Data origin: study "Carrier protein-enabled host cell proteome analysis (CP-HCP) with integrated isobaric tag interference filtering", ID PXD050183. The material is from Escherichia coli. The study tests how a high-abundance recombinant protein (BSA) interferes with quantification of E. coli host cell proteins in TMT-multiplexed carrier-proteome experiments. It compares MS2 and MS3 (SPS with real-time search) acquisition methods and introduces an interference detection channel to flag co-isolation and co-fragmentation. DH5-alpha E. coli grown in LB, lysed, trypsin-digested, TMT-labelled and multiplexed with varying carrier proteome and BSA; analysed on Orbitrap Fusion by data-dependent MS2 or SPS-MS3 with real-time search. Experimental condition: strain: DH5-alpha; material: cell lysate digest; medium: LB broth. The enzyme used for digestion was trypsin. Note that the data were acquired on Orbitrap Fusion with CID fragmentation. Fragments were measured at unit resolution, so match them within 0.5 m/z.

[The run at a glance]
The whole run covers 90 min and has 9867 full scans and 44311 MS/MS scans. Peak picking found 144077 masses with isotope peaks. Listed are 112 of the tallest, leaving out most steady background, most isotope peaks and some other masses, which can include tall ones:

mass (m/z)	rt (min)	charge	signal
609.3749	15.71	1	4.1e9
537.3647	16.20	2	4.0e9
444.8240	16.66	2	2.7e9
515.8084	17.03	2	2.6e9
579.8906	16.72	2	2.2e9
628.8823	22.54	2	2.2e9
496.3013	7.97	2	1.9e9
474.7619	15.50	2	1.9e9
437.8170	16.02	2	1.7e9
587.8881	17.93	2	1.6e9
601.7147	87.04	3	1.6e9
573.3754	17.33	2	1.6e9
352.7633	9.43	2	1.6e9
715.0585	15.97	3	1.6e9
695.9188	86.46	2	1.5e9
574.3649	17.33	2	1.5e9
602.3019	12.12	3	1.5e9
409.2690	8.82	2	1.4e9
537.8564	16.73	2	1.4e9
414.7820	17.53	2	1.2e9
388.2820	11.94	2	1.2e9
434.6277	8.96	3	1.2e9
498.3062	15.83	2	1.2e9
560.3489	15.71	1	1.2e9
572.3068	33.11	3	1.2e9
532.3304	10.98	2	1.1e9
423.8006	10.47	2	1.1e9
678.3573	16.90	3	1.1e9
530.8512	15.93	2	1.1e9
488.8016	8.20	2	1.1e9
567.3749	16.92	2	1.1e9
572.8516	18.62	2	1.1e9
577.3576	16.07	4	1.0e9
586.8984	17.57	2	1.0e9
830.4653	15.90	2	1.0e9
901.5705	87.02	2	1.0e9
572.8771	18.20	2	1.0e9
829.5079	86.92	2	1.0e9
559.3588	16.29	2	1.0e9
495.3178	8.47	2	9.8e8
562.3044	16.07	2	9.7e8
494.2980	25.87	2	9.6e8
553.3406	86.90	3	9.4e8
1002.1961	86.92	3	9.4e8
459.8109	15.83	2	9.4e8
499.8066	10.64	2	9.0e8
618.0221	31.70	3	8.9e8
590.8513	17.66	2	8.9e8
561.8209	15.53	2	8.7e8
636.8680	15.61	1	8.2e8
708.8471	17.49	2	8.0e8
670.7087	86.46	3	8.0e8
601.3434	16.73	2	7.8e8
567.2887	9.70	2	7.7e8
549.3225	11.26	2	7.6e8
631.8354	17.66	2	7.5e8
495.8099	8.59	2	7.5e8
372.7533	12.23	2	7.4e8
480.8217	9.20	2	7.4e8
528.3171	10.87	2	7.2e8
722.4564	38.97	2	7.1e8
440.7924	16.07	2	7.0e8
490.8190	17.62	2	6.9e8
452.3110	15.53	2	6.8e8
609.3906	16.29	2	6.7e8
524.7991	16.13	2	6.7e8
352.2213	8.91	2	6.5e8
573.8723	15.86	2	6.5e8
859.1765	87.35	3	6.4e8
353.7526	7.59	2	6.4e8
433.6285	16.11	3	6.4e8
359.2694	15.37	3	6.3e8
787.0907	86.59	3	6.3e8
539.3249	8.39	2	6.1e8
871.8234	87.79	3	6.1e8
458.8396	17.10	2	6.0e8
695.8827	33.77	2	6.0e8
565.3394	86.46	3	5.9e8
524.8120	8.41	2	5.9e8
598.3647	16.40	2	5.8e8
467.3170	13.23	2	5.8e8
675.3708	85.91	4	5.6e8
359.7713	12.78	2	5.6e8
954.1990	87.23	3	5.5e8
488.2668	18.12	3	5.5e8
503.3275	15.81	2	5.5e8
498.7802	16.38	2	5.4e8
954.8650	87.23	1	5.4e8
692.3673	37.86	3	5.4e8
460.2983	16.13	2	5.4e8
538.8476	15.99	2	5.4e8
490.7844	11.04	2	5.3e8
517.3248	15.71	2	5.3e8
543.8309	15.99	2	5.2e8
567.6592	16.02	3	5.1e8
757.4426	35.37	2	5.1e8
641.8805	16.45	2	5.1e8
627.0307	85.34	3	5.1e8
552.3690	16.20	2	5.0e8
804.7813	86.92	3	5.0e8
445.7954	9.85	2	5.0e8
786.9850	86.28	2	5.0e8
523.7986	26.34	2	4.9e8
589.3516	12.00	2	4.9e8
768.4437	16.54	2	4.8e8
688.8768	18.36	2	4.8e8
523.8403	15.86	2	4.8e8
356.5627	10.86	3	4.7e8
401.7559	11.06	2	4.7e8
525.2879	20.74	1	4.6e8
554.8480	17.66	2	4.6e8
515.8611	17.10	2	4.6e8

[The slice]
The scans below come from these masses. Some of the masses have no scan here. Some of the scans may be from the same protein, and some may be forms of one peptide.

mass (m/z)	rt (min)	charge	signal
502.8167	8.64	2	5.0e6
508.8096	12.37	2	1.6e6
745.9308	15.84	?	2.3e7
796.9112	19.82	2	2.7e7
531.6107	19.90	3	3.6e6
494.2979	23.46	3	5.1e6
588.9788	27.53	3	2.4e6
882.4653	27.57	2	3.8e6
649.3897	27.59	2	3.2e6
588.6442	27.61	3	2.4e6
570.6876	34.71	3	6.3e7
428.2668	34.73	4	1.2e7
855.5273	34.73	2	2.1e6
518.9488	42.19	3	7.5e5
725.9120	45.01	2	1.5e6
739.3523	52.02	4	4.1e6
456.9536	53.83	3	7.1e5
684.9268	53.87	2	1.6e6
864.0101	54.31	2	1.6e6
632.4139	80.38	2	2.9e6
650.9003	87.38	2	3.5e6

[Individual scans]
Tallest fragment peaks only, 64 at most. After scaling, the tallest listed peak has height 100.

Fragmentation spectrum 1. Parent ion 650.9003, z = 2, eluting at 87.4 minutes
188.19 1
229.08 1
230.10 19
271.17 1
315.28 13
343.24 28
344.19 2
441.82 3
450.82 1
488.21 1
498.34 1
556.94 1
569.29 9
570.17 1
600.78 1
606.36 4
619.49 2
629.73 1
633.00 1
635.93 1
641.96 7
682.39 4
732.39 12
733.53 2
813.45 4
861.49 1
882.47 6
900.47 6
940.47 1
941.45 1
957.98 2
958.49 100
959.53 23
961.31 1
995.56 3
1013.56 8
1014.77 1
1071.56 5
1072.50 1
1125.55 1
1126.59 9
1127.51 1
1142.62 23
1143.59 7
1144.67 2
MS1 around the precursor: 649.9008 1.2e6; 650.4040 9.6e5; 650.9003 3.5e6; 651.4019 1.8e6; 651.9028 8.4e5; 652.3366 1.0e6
Ranking:
1. [TMT6plex]-LPELMSLLR, probability 0.99
Peak assignments: 315.28 (a1), 343.24 (b1), 569.29 (b3), 570.17 (b3 iso1), 619.49 (y5), 641.96 (precursor-H2O^2), 682.39 (b4), 732.39 (y6), 733.53 (y6 iso1), 813.45 (b5), 882.47 (b6-H2O), 900.47 (b6), 958.49 (y8), 959.53 (y8 iso1), 995.56 (b7-H2O), 1013.56 (b7), 1126.59 (b8), 1127.51 (b8 iso1)

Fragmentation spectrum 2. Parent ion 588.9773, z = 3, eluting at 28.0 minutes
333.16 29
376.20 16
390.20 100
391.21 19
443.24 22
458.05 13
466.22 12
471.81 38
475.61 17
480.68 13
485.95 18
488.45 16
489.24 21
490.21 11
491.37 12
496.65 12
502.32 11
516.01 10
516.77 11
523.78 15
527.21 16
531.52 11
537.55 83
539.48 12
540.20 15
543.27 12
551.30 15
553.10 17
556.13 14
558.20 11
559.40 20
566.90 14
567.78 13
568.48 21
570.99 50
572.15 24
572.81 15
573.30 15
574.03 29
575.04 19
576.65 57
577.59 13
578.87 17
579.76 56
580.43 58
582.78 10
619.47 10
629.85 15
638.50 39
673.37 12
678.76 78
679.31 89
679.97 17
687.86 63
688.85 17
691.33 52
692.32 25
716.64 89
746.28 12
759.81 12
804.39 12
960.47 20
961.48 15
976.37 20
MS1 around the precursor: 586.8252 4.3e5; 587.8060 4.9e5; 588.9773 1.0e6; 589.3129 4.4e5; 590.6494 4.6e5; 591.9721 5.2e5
Ranking:
1. [TMT6plex]-NVPFESGIDSVGSAR with an M+1 precursor, probability 0.99
Peak assignments: 333.16 (y3), 390.20 (y4), 391.21 (y4 iso1), 443.24 (b2), 471.81 (b7-H2O^2), 480.68 (b7^2), 489.24 (y5), 537.55 (b8^2), 539.48 (y11^2), 582.78 (precursor-H2O^3), 638.50 (b10^2), 678.76 (b11-H2O^2), 687.86 (b11^2), 691.33 (y7), 692.32 (y7 iso1), 716.64 (b12^2), 759.81 (b13^2), 804.39 (y8), 960.47 (b7), 961.48 (b7 iso1)

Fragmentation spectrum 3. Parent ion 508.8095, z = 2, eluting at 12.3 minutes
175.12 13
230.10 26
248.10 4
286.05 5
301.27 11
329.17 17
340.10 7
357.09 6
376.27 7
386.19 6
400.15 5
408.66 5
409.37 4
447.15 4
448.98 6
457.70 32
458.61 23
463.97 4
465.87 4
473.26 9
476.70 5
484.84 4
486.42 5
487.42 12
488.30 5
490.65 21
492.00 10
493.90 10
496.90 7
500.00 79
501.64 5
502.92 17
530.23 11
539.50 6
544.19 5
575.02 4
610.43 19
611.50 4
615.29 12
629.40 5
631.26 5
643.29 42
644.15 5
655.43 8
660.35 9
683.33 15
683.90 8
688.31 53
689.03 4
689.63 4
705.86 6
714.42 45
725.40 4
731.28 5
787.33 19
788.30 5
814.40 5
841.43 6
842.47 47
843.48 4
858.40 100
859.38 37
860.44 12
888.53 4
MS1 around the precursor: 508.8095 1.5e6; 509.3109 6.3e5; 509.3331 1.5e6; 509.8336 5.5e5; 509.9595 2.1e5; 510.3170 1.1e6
Ranking:
1. [TMT6plex]-VGSGLAQR, probability 0.99
Peak assignments: 175.12 (y1), 286.05 (y2-NH3), 301.27 (a1), 329.17 (b1), 357.09 (y3-NH3), 386.19 (b2), 473.26 (b3), 487.42 (y4), 488.30 (y4 iso1), 500.00 (precursor-H2O^2), 530.23 (b4), 544.19 (y5), 631.26 (y6), 643.29 (b5), 644.15 (b5 iso1), 688.31 (y7), 714.42 (b6), 842.47 (b7), 843.48 (b7 iso1)

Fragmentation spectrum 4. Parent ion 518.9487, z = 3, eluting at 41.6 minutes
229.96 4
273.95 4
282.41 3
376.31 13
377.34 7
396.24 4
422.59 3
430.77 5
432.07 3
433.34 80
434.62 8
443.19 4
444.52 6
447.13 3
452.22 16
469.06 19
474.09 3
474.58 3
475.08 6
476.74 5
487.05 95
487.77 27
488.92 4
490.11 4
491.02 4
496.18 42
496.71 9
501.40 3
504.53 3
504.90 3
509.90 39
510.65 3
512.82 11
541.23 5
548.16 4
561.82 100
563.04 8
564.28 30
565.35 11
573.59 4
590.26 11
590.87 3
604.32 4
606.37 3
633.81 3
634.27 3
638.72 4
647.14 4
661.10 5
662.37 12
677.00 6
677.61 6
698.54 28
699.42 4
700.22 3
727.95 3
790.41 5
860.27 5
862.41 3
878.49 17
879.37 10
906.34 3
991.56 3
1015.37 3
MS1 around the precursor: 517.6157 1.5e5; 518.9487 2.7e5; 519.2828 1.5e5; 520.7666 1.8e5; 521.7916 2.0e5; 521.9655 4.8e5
Ranking:
1. [TMT6plex]-NMGGMASLMGK[TMT6plex], probability 0.99
Peak assignments: 376.31 (y1), 433.34 (y2), 496.18 (b8^2), 561.82 (b9^2), 564.28 (y3), 565.35 (y3 iso1), 590.26 (b10^2), 606.37 (y10^2), 878.49 (b7), 879.37 (b7 iso1), 991.56 (b8)

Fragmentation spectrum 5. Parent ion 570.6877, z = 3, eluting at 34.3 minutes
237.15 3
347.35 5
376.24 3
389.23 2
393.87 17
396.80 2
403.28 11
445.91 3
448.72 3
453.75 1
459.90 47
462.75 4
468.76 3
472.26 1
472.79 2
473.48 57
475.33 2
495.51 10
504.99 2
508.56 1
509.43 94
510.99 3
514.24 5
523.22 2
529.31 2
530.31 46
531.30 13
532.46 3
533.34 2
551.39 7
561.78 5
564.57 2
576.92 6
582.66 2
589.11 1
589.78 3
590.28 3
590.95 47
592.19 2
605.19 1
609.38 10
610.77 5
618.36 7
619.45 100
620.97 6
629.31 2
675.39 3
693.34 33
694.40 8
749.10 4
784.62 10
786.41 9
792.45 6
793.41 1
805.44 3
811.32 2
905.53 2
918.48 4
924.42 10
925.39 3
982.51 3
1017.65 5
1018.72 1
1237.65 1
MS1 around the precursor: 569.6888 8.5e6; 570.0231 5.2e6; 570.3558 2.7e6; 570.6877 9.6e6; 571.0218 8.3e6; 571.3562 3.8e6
Ranking:
1. [TMT6plex]-EHIPVLVYGPK[TMT6plex], probability 0.99
Peak assignments: 237.15 (y2^2), 347.35 (y4^2), 376.24 (y1), 396.80 (y5^2), 403.28 (b5^2), 459.90 (b6^2), 473.48 (y2), 509.43 (b7^2), 530.31 (y3), 531.30 (y3 iso1), 551.39 (y8^2), 590.95 (b8^2), 609.38 (b3), 619.45 (b9^2), 675.39 (y4-H2O), 693.34 (y4), 694.40 (y4 iso1), 792.45 (y5), 793.41 (y5 iso1), 805.44 (b5), 905.53 (y6), 918.48 (b6), 1017.65 (b7), 1018.72 (b7 iso1)

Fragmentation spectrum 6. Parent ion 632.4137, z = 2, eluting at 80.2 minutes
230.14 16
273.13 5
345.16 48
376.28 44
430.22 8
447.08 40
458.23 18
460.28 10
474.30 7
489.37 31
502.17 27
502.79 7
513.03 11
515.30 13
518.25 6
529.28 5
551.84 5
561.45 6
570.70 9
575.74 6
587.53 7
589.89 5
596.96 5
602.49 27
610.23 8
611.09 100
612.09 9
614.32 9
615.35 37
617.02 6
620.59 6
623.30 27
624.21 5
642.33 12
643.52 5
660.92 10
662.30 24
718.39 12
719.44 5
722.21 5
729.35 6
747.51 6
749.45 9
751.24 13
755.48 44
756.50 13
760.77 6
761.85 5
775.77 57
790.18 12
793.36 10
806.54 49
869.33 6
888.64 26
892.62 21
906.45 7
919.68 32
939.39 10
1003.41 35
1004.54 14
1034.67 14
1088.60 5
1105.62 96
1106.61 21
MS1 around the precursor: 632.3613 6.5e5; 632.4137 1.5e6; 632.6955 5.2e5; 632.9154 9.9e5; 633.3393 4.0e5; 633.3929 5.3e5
Ranking:
1. [TMT6plex]-DIGFILK[TMT6plex], probability 0.99
Peak assignments: 345.16 (b1), 376.28 (y1), 430.22 (a2), 458.23 (b2), 460.28 (y6^2), 489.37 (y2), 515.30 (b3), 602.49 (y3), 623.30 (precursor-H2O^2), 662.30 (b4), 747.51 (a5), 749.45 (y4), 806.54 (y5), 888.64 (b6), 919.68 (y6)

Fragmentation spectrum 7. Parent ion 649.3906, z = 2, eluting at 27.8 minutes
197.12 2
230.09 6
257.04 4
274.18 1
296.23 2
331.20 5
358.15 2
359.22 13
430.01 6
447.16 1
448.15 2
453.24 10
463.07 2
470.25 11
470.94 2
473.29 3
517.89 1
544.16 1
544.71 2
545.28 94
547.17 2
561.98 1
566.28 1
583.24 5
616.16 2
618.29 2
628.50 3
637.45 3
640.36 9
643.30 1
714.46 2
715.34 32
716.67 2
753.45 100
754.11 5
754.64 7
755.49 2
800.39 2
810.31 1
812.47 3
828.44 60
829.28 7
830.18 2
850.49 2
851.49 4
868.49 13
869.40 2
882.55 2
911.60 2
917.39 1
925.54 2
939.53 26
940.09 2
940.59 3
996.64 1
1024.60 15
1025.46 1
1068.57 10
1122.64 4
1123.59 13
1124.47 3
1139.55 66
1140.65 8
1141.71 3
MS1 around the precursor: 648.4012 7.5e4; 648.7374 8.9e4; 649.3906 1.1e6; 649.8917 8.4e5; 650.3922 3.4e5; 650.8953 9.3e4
Ranking:
1. [TMT6plex]-EADVALPVVR, probability 0.99
Peak assignments: 257.04 (y2-NH3), 274.18 (y2), 331.20 (a1), 359.22 (b1), 453.24 (y4-NH3), 470.25 (y4), 545.28 (b3), 583.24 (y5), 637.45 (y6-NH3), 640.36 (precursor-H2O^2), 715.34 (b5), 753.45 (y7), 800.39 (a6), 828.44 (b6), 829.28 (b6 iso1), 850.49 (y8-H2O), 851.49 (y8-NH3), 868.49 (y8), 869.40 (y8 iso1), 939.53 (y9), 1024.60 (b8), 1025.46 (b8 iso1), 1123.59 (b9), 1124.47 (b9 iso1)

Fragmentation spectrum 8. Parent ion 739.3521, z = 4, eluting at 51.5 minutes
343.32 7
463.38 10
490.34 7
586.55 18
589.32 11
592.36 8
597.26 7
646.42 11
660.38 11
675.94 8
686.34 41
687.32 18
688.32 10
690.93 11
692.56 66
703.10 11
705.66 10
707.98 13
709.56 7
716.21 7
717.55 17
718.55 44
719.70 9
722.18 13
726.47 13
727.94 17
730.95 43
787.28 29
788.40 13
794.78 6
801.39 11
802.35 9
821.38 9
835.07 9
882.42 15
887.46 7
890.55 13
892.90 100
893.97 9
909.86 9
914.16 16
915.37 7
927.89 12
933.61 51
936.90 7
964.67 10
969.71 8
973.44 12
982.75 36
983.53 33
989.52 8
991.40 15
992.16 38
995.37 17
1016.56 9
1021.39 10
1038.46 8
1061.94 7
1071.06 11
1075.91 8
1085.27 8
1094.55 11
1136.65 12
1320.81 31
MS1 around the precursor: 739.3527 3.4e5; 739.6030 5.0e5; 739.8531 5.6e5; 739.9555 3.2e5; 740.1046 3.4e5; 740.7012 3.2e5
Ranking:
1. [TMT6plex]-DDDILILTADHGC[Carbamidomethyl]DPTWTGTDHTR, probability 0.99
Peak assignments: 686.34 (y6), 687.32 (y6 iso1), 718.55 (y19^3), 726.47 (b11^2), 787.28 (y7), 788.40 (y7 iso1), 801.39 (b5), 835.07 (b13^2), 892.90 (b14^2), 914.16 (y16^2), 964.67 (y17^2), 973.44 (y8), 991.40 (b16^2), 1021.39 (y18^2)

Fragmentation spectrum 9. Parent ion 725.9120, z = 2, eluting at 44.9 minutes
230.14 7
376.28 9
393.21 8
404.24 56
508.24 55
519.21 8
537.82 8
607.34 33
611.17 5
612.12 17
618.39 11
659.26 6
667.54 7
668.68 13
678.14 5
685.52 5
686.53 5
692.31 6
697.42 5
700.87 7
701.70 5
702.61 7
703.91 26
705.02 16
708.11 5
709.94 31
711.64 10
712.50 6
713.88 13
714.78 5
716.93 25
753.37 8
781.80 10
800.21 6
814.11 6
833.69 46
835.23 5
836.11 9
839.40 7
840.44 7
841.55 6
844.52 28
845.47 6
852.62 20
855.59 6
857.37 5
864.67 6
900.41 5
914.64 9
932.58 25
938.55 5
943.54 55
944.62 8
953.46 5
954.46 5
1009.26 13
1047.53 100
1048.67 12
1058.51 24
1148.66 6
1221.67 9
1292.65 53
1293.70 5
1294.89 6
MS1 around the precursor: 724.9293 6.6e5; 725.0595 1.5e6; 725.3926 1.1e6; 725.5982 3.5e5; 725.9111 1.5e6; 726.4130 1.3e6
Ranking:
1. [TMT6plex]-YDVLLVDTAGR, probability 0.99
Peak assignments: 393.21 (b1), 404.24 (y4), 508.24 (b2), 519.21 (y5), 607.34 (b3), 618.39 (y6), 716.93 (precursor-H2O^2), 833.69 (b5), 844.52 (y8), 845.47 (y8 iso1), 914.64 (b6-H2O), 932.58 (b6), 943.54 (y9), 944.62 (y9 iso1), 1047.53 (b7), 1048.67 (b7 iso1), 1058.51 (y10), 1148.66 (b8)

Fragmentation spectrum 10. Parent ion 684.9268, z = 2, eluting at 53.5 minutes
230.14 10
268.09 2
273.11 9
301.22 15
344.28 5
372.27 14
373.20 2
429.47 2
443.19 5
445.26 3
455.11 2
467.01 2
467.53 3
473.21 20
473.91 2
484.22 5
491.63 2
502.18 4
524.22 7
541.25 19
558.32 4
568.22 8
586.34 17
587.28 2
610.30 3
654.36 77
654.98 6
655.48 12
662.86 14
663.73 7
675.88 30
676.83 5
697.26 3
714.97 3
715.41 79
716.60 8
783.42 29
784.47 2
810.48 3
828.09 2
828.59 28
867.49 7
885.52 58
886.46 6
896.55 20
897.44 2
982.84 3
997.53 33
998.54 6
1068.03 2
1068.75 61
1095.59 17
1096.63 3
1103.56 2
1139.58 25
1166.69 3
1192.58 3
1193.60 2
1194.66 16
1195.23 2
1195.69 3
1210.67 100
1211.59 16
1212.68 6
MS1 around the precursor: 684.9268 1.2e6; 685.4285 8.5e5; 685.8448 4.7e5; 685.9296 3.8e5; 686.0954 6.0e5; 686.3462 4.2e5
Ranking:
1. [TMT6plex]-AATIELGPLVR, probability 0.99
Peak assignments: 273.11 (a1), 301.22 (b1), 344.28 (a2), 372.27 (b2), 373.20 (b2 iso1), 445.26 (a3), 473.21 (b3), 484.22 (y4), 524.22 (y5-NH3), 541.25 (y5), 558.32 (a4), 586.34 (b4), 587.28 (b4 iso1), 654.36 (y6), 675.88 (precursor-H2O^2), 715.41 (b5), 716.60 (b5 iso1), 783.42 (y7), 784.47 (y7 iso1), 810.48 (b6-H2O), 828.59 (b6), 867.49 (b7-H2O), 885.52 (b7), 886.46 (b7 iso1), 896.55 (y8), 897.44 (y8 iso1), 997.53 (y9), 998.54 (y9 iso1), 1068.75 (y10), 1095.59 (b9), 1096.63 (b9 iso1), 1166.69 (a10), 1194.66 (b10)

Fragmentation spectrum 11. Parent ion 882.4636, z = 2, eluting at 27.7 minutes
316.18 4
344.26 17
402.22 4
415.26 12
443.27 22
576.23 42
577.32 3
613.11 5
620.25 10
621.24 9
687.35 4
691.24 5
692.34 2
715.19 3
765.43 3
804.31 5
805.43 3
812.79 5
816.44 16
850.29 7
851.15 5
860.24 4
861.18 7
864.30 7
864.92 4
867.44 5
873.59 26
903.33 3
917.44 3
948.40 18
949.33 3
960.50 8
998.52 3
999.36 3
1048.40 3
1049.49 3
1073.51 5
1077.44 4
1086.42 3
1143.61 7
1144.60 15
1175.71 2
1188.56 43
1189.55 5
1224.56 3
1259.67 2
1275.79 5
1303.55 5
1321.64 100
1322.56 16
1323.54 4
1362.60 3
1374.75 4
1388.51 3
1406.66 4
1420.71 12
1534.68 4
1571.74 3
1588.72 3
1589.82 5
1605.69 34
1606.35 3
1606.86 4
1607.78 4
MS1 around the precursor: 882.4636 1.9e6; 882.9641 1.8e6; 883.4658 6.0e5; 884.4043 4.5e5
Ranking:
1. [TMT6plex]-NVPFESGIDSVGSAR, probability 0.99
Peak assignments: 344.26 (b1), 415.26 (a2), 443.27 (b2), 576.23 (y6), 577.32 (y6 iso1), 687.35 (b4), 691.24 (y7), 692.34 (y7 iso1), 804.31 (y8), 816.44 (b5), 873.59 (precursor-H2O^2), 903.33 (b6), 948.40 (y10), 949.33 (y10 iso1), 960.50 (b7), 1073.51 (b8), 1077.44 (y11), 1188.56 (b9), 1189.55 (b9 iso1), 1224.56 (y12), 1303.55 (y13-H2O), 1321.64 (y13), 1322.56 (y13 iso1), 1374.75 (b11), 1420.71 (y14), 1571.74 (b14-H2O), 1589.82 (b14)

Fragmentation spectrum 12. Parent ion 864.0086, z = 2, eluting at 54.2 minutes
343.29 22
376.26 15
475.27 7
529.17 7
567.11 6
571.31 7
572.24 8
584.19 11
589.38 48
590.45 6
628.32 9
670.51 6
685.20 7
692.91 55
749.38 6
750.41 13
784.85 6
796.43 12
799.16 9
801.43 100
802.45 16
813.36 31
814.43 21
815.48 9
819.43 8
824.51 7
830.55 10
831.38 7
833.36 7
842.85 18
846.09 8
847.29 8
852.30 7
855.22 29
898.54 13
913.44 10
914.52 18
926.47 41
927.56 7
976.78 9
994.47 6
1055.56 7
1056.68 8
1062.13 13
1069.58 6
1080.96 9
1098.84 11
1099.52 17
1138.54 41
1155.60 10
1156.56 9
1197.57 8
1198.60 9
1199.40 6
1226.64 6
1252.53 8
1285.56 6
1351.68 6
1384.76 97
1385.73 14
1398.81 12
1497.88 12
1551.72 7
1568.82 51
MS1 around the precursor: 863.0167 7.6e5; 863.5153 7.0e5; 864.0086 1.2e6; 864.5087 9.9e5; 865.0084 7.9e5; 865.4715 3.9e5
Ranking:
1. [TMT6plex]-LPGMGQIPDNVK[TMT6plex], probability 0.99
Peak assignments: 343.29 (b1), 376.26 (y1), 475.27 (y2), 571.31 (y3-H2O), 572.24 (y3-NH3), 589.38 (y3), 590.45 (y3 iso1), 628.32 (b4), 692.91 (y11^2), 796.43 (b6-NH3), 801.43 (y5), 802.45 (y5 iso1), 813.36 (b6), 814.43 (b6 iso1), 855.22 (precursor-H2O^2), 898.54 (a7), 914.52 (y6), 926.47 (b7), 927.56 (b7 iso1), 1099.52 (y8), 1138.54 (b9), 1252.53 (b10), 1351.68 (b11), 1384.76 (y11), 1385.73 (y11 iso1)

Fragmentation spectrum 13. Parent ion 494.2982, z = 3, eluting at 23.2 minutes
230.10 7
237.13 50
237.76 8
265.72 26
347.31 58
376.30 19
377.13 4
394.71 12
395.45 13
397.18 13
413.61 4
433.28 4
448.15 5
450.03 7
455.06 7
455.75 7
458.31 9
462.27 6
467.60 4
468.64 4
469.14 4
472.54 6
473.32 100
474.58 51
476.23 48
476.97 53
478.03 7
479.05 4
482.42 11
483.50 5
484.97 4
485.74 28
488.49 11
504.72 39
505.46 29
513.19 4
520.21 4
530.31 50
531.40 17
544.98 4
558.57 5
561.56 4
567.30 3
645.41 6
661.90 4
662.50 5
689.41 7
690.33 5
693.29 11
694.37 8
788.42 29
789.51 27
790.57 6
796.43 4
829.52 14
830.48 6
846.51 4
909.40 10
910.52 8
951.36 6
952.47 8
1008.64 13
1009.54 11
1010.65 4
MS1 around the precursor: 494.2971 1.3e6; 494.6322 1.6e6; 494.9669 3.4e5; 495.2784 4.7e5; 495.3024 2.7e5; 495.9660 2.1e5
Against scan 5, the neutral mass is about 229.17 Da lighter. The peaks in common include that scan's y1, y2, y2^2, y3, y4, y4^2 and y5^2. Moved by the same mass, divided by the ion's charge: that scan's b6 to 689.41, b7 to 788.42, b7^2 to 394.71, b8^2 to 476.23, b9^2 to 504.72.
Ranking:
1. EHIPVLVYGPK[TMT6plex], probability 0.99
Peak assignments: 237.13 (y2^2), 265.72 (y3^2), 347.31 (y4^2), 376.30 (y1), 377.13 (y1 iso1), 394.71 (b7^2), 397.18 (y5^2), 473.32 (y2), 476.23 (b8^2), 488.49 (precursor-H2O^3), 504.72 (b9^2), 530.31 (y3), 531.40 (y3 iso1), 689.41 (b6), 693.29 (y4), 788.42 (b7), 951.36 (b8), 1008.64 (b9)

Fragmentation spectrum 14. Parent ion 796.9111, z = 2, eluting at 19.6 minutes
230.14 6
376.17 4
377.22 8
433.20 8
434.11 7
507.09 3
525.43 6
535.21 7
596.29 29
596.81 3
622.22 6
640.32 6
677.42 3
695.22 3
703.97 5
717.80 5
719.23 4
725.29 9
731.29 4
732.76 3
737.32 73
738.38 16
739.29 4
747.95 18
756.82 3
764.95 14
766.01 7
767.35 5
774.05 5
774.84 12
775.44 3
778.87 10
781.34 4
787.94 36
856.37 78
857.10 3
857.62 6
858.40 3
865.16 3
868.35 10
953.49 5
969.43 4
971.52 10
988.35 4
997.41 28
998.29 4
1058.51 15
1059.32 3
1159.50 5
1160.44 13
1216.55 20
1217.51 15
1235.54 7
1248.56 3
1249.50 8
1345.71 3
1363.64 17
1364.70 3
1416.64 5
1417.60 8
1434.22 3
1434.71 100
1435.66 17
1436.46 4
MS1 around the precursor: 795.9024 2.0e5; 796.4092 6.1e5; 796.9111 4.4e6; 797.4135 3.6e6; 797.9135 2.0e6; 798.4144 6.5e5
Ranking:
1. [TMT6plex]-FGTSDMEYGK[TMT6plex], probability 0.99
Peak assignments: 376.17 (y1), 377.22 (b1), 433.20 (y2), 535.21 (b3), 596.29 (y3), 622.22 (b4), 719.23 (b5-H2O), 725.29 (y4), 737.32 (b5), 738.38 (b5 iso1), 787.94 (precursor-H2O^2), 856.37 (y5), 868.35 (b6), 953.49 (y6-H2O), 969.43 (a7), 971.52 (y6), 997.41 (b7), 998.29 (b7 iso1), 1058.51 (y7), 1059.32 (y7 iso1), 1159.50 (y8), 1160.44 (b8), 1216.55 (y9), 1217.51 (b9)

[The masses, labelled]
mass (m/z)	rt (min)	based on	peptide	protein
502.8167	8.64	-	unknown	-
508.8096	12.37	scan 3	[TMT6plex]-VGSGLAQR	fic
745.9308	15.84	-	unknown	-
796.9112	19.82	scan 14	[TMT6plex]-FGTSDMEYGK[TMT6plex]	deoB
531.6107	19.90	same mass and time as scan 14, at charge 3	[TMT6plex]-FGTSDMEYGK[TMT6plex]	deoB
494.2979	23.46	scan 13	EHIPVLVYGPK[TMT6plex]	deoB
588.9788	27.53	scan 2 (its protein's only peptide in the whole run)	[TMT6plex]-NVPFESGIDSVGSAR with an M+1 precursor	nuoA (rests on one peptide)
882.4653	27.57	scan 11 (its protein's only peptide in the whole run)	[TMT6plex]-NVPFESGIDSVGSAR	nuoA (rests on one peptide)
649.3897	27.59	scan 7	[TMT6plex]-EADVALPVVR	ffh
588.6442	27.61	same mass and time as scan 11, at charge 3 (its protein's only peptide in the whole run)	[TMT6plex]-NVPFESGIDSVGSAR	nuoA (rests on one peptide)
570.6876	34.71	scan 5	[TMT6plex]-EHIPVLVYGPK[TMT6plex]	deoB
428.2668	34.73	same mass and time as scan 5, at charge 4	[TMT6plex]-EHIPVLVYGPK[TMT6plex]	deoB
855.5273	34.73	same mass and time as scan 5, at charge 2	[TMT6plex]-EHIPVLVYGPK[TMT6plex]	deoB
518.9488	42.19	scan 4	[TMT6plex]-NMGGMASLMGK[TMT6plex]	ffh
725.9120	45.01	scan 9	[TMT6plex]-YDVLLVDTAGR	ffh
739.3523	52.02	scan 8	[TMT6plex]-DDDILILTADHGC[Carbamidomethyl]DPTWTGTDHTR	deoB
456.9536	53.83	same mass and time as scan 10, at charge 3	[TMT6plex]-AATIELGPLVR	fic
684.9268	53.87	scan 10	[TMT6plex]-AATIELGPLVR	fic
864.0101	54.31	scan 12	[TMT6plex]-LPGMGQIPDNVK[TMT6plex]	ffh
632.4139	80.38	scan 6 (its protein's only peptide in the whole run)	[TMT6plex]-DIGFILK[TMT6plex]	dhaL (rests on one peptide)
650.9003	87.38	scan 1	[TMT6plex]-LPELMSLLR	deoB

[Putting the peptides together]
- Scans 1, 5, 8, 13 and 14: 4 peptides of Phosphopentomutase (deoB, P0A6K8). These scans cover residues 329-372 and 395-404 of its 407 residues.
- Scans 3 and 10: 2 peptides of Probable protein adenylyltransferase Fic (fic, P20605). These scans cover residues 44-54 and 139-146 of its 200 residues.
- Scans 4, 7, 9 and 12: 4 peptides of Signal recognition particle protein (ffh, P0AGD9). These scans cover residues 40-49, 184-194 and 343-365 of its 453 residues.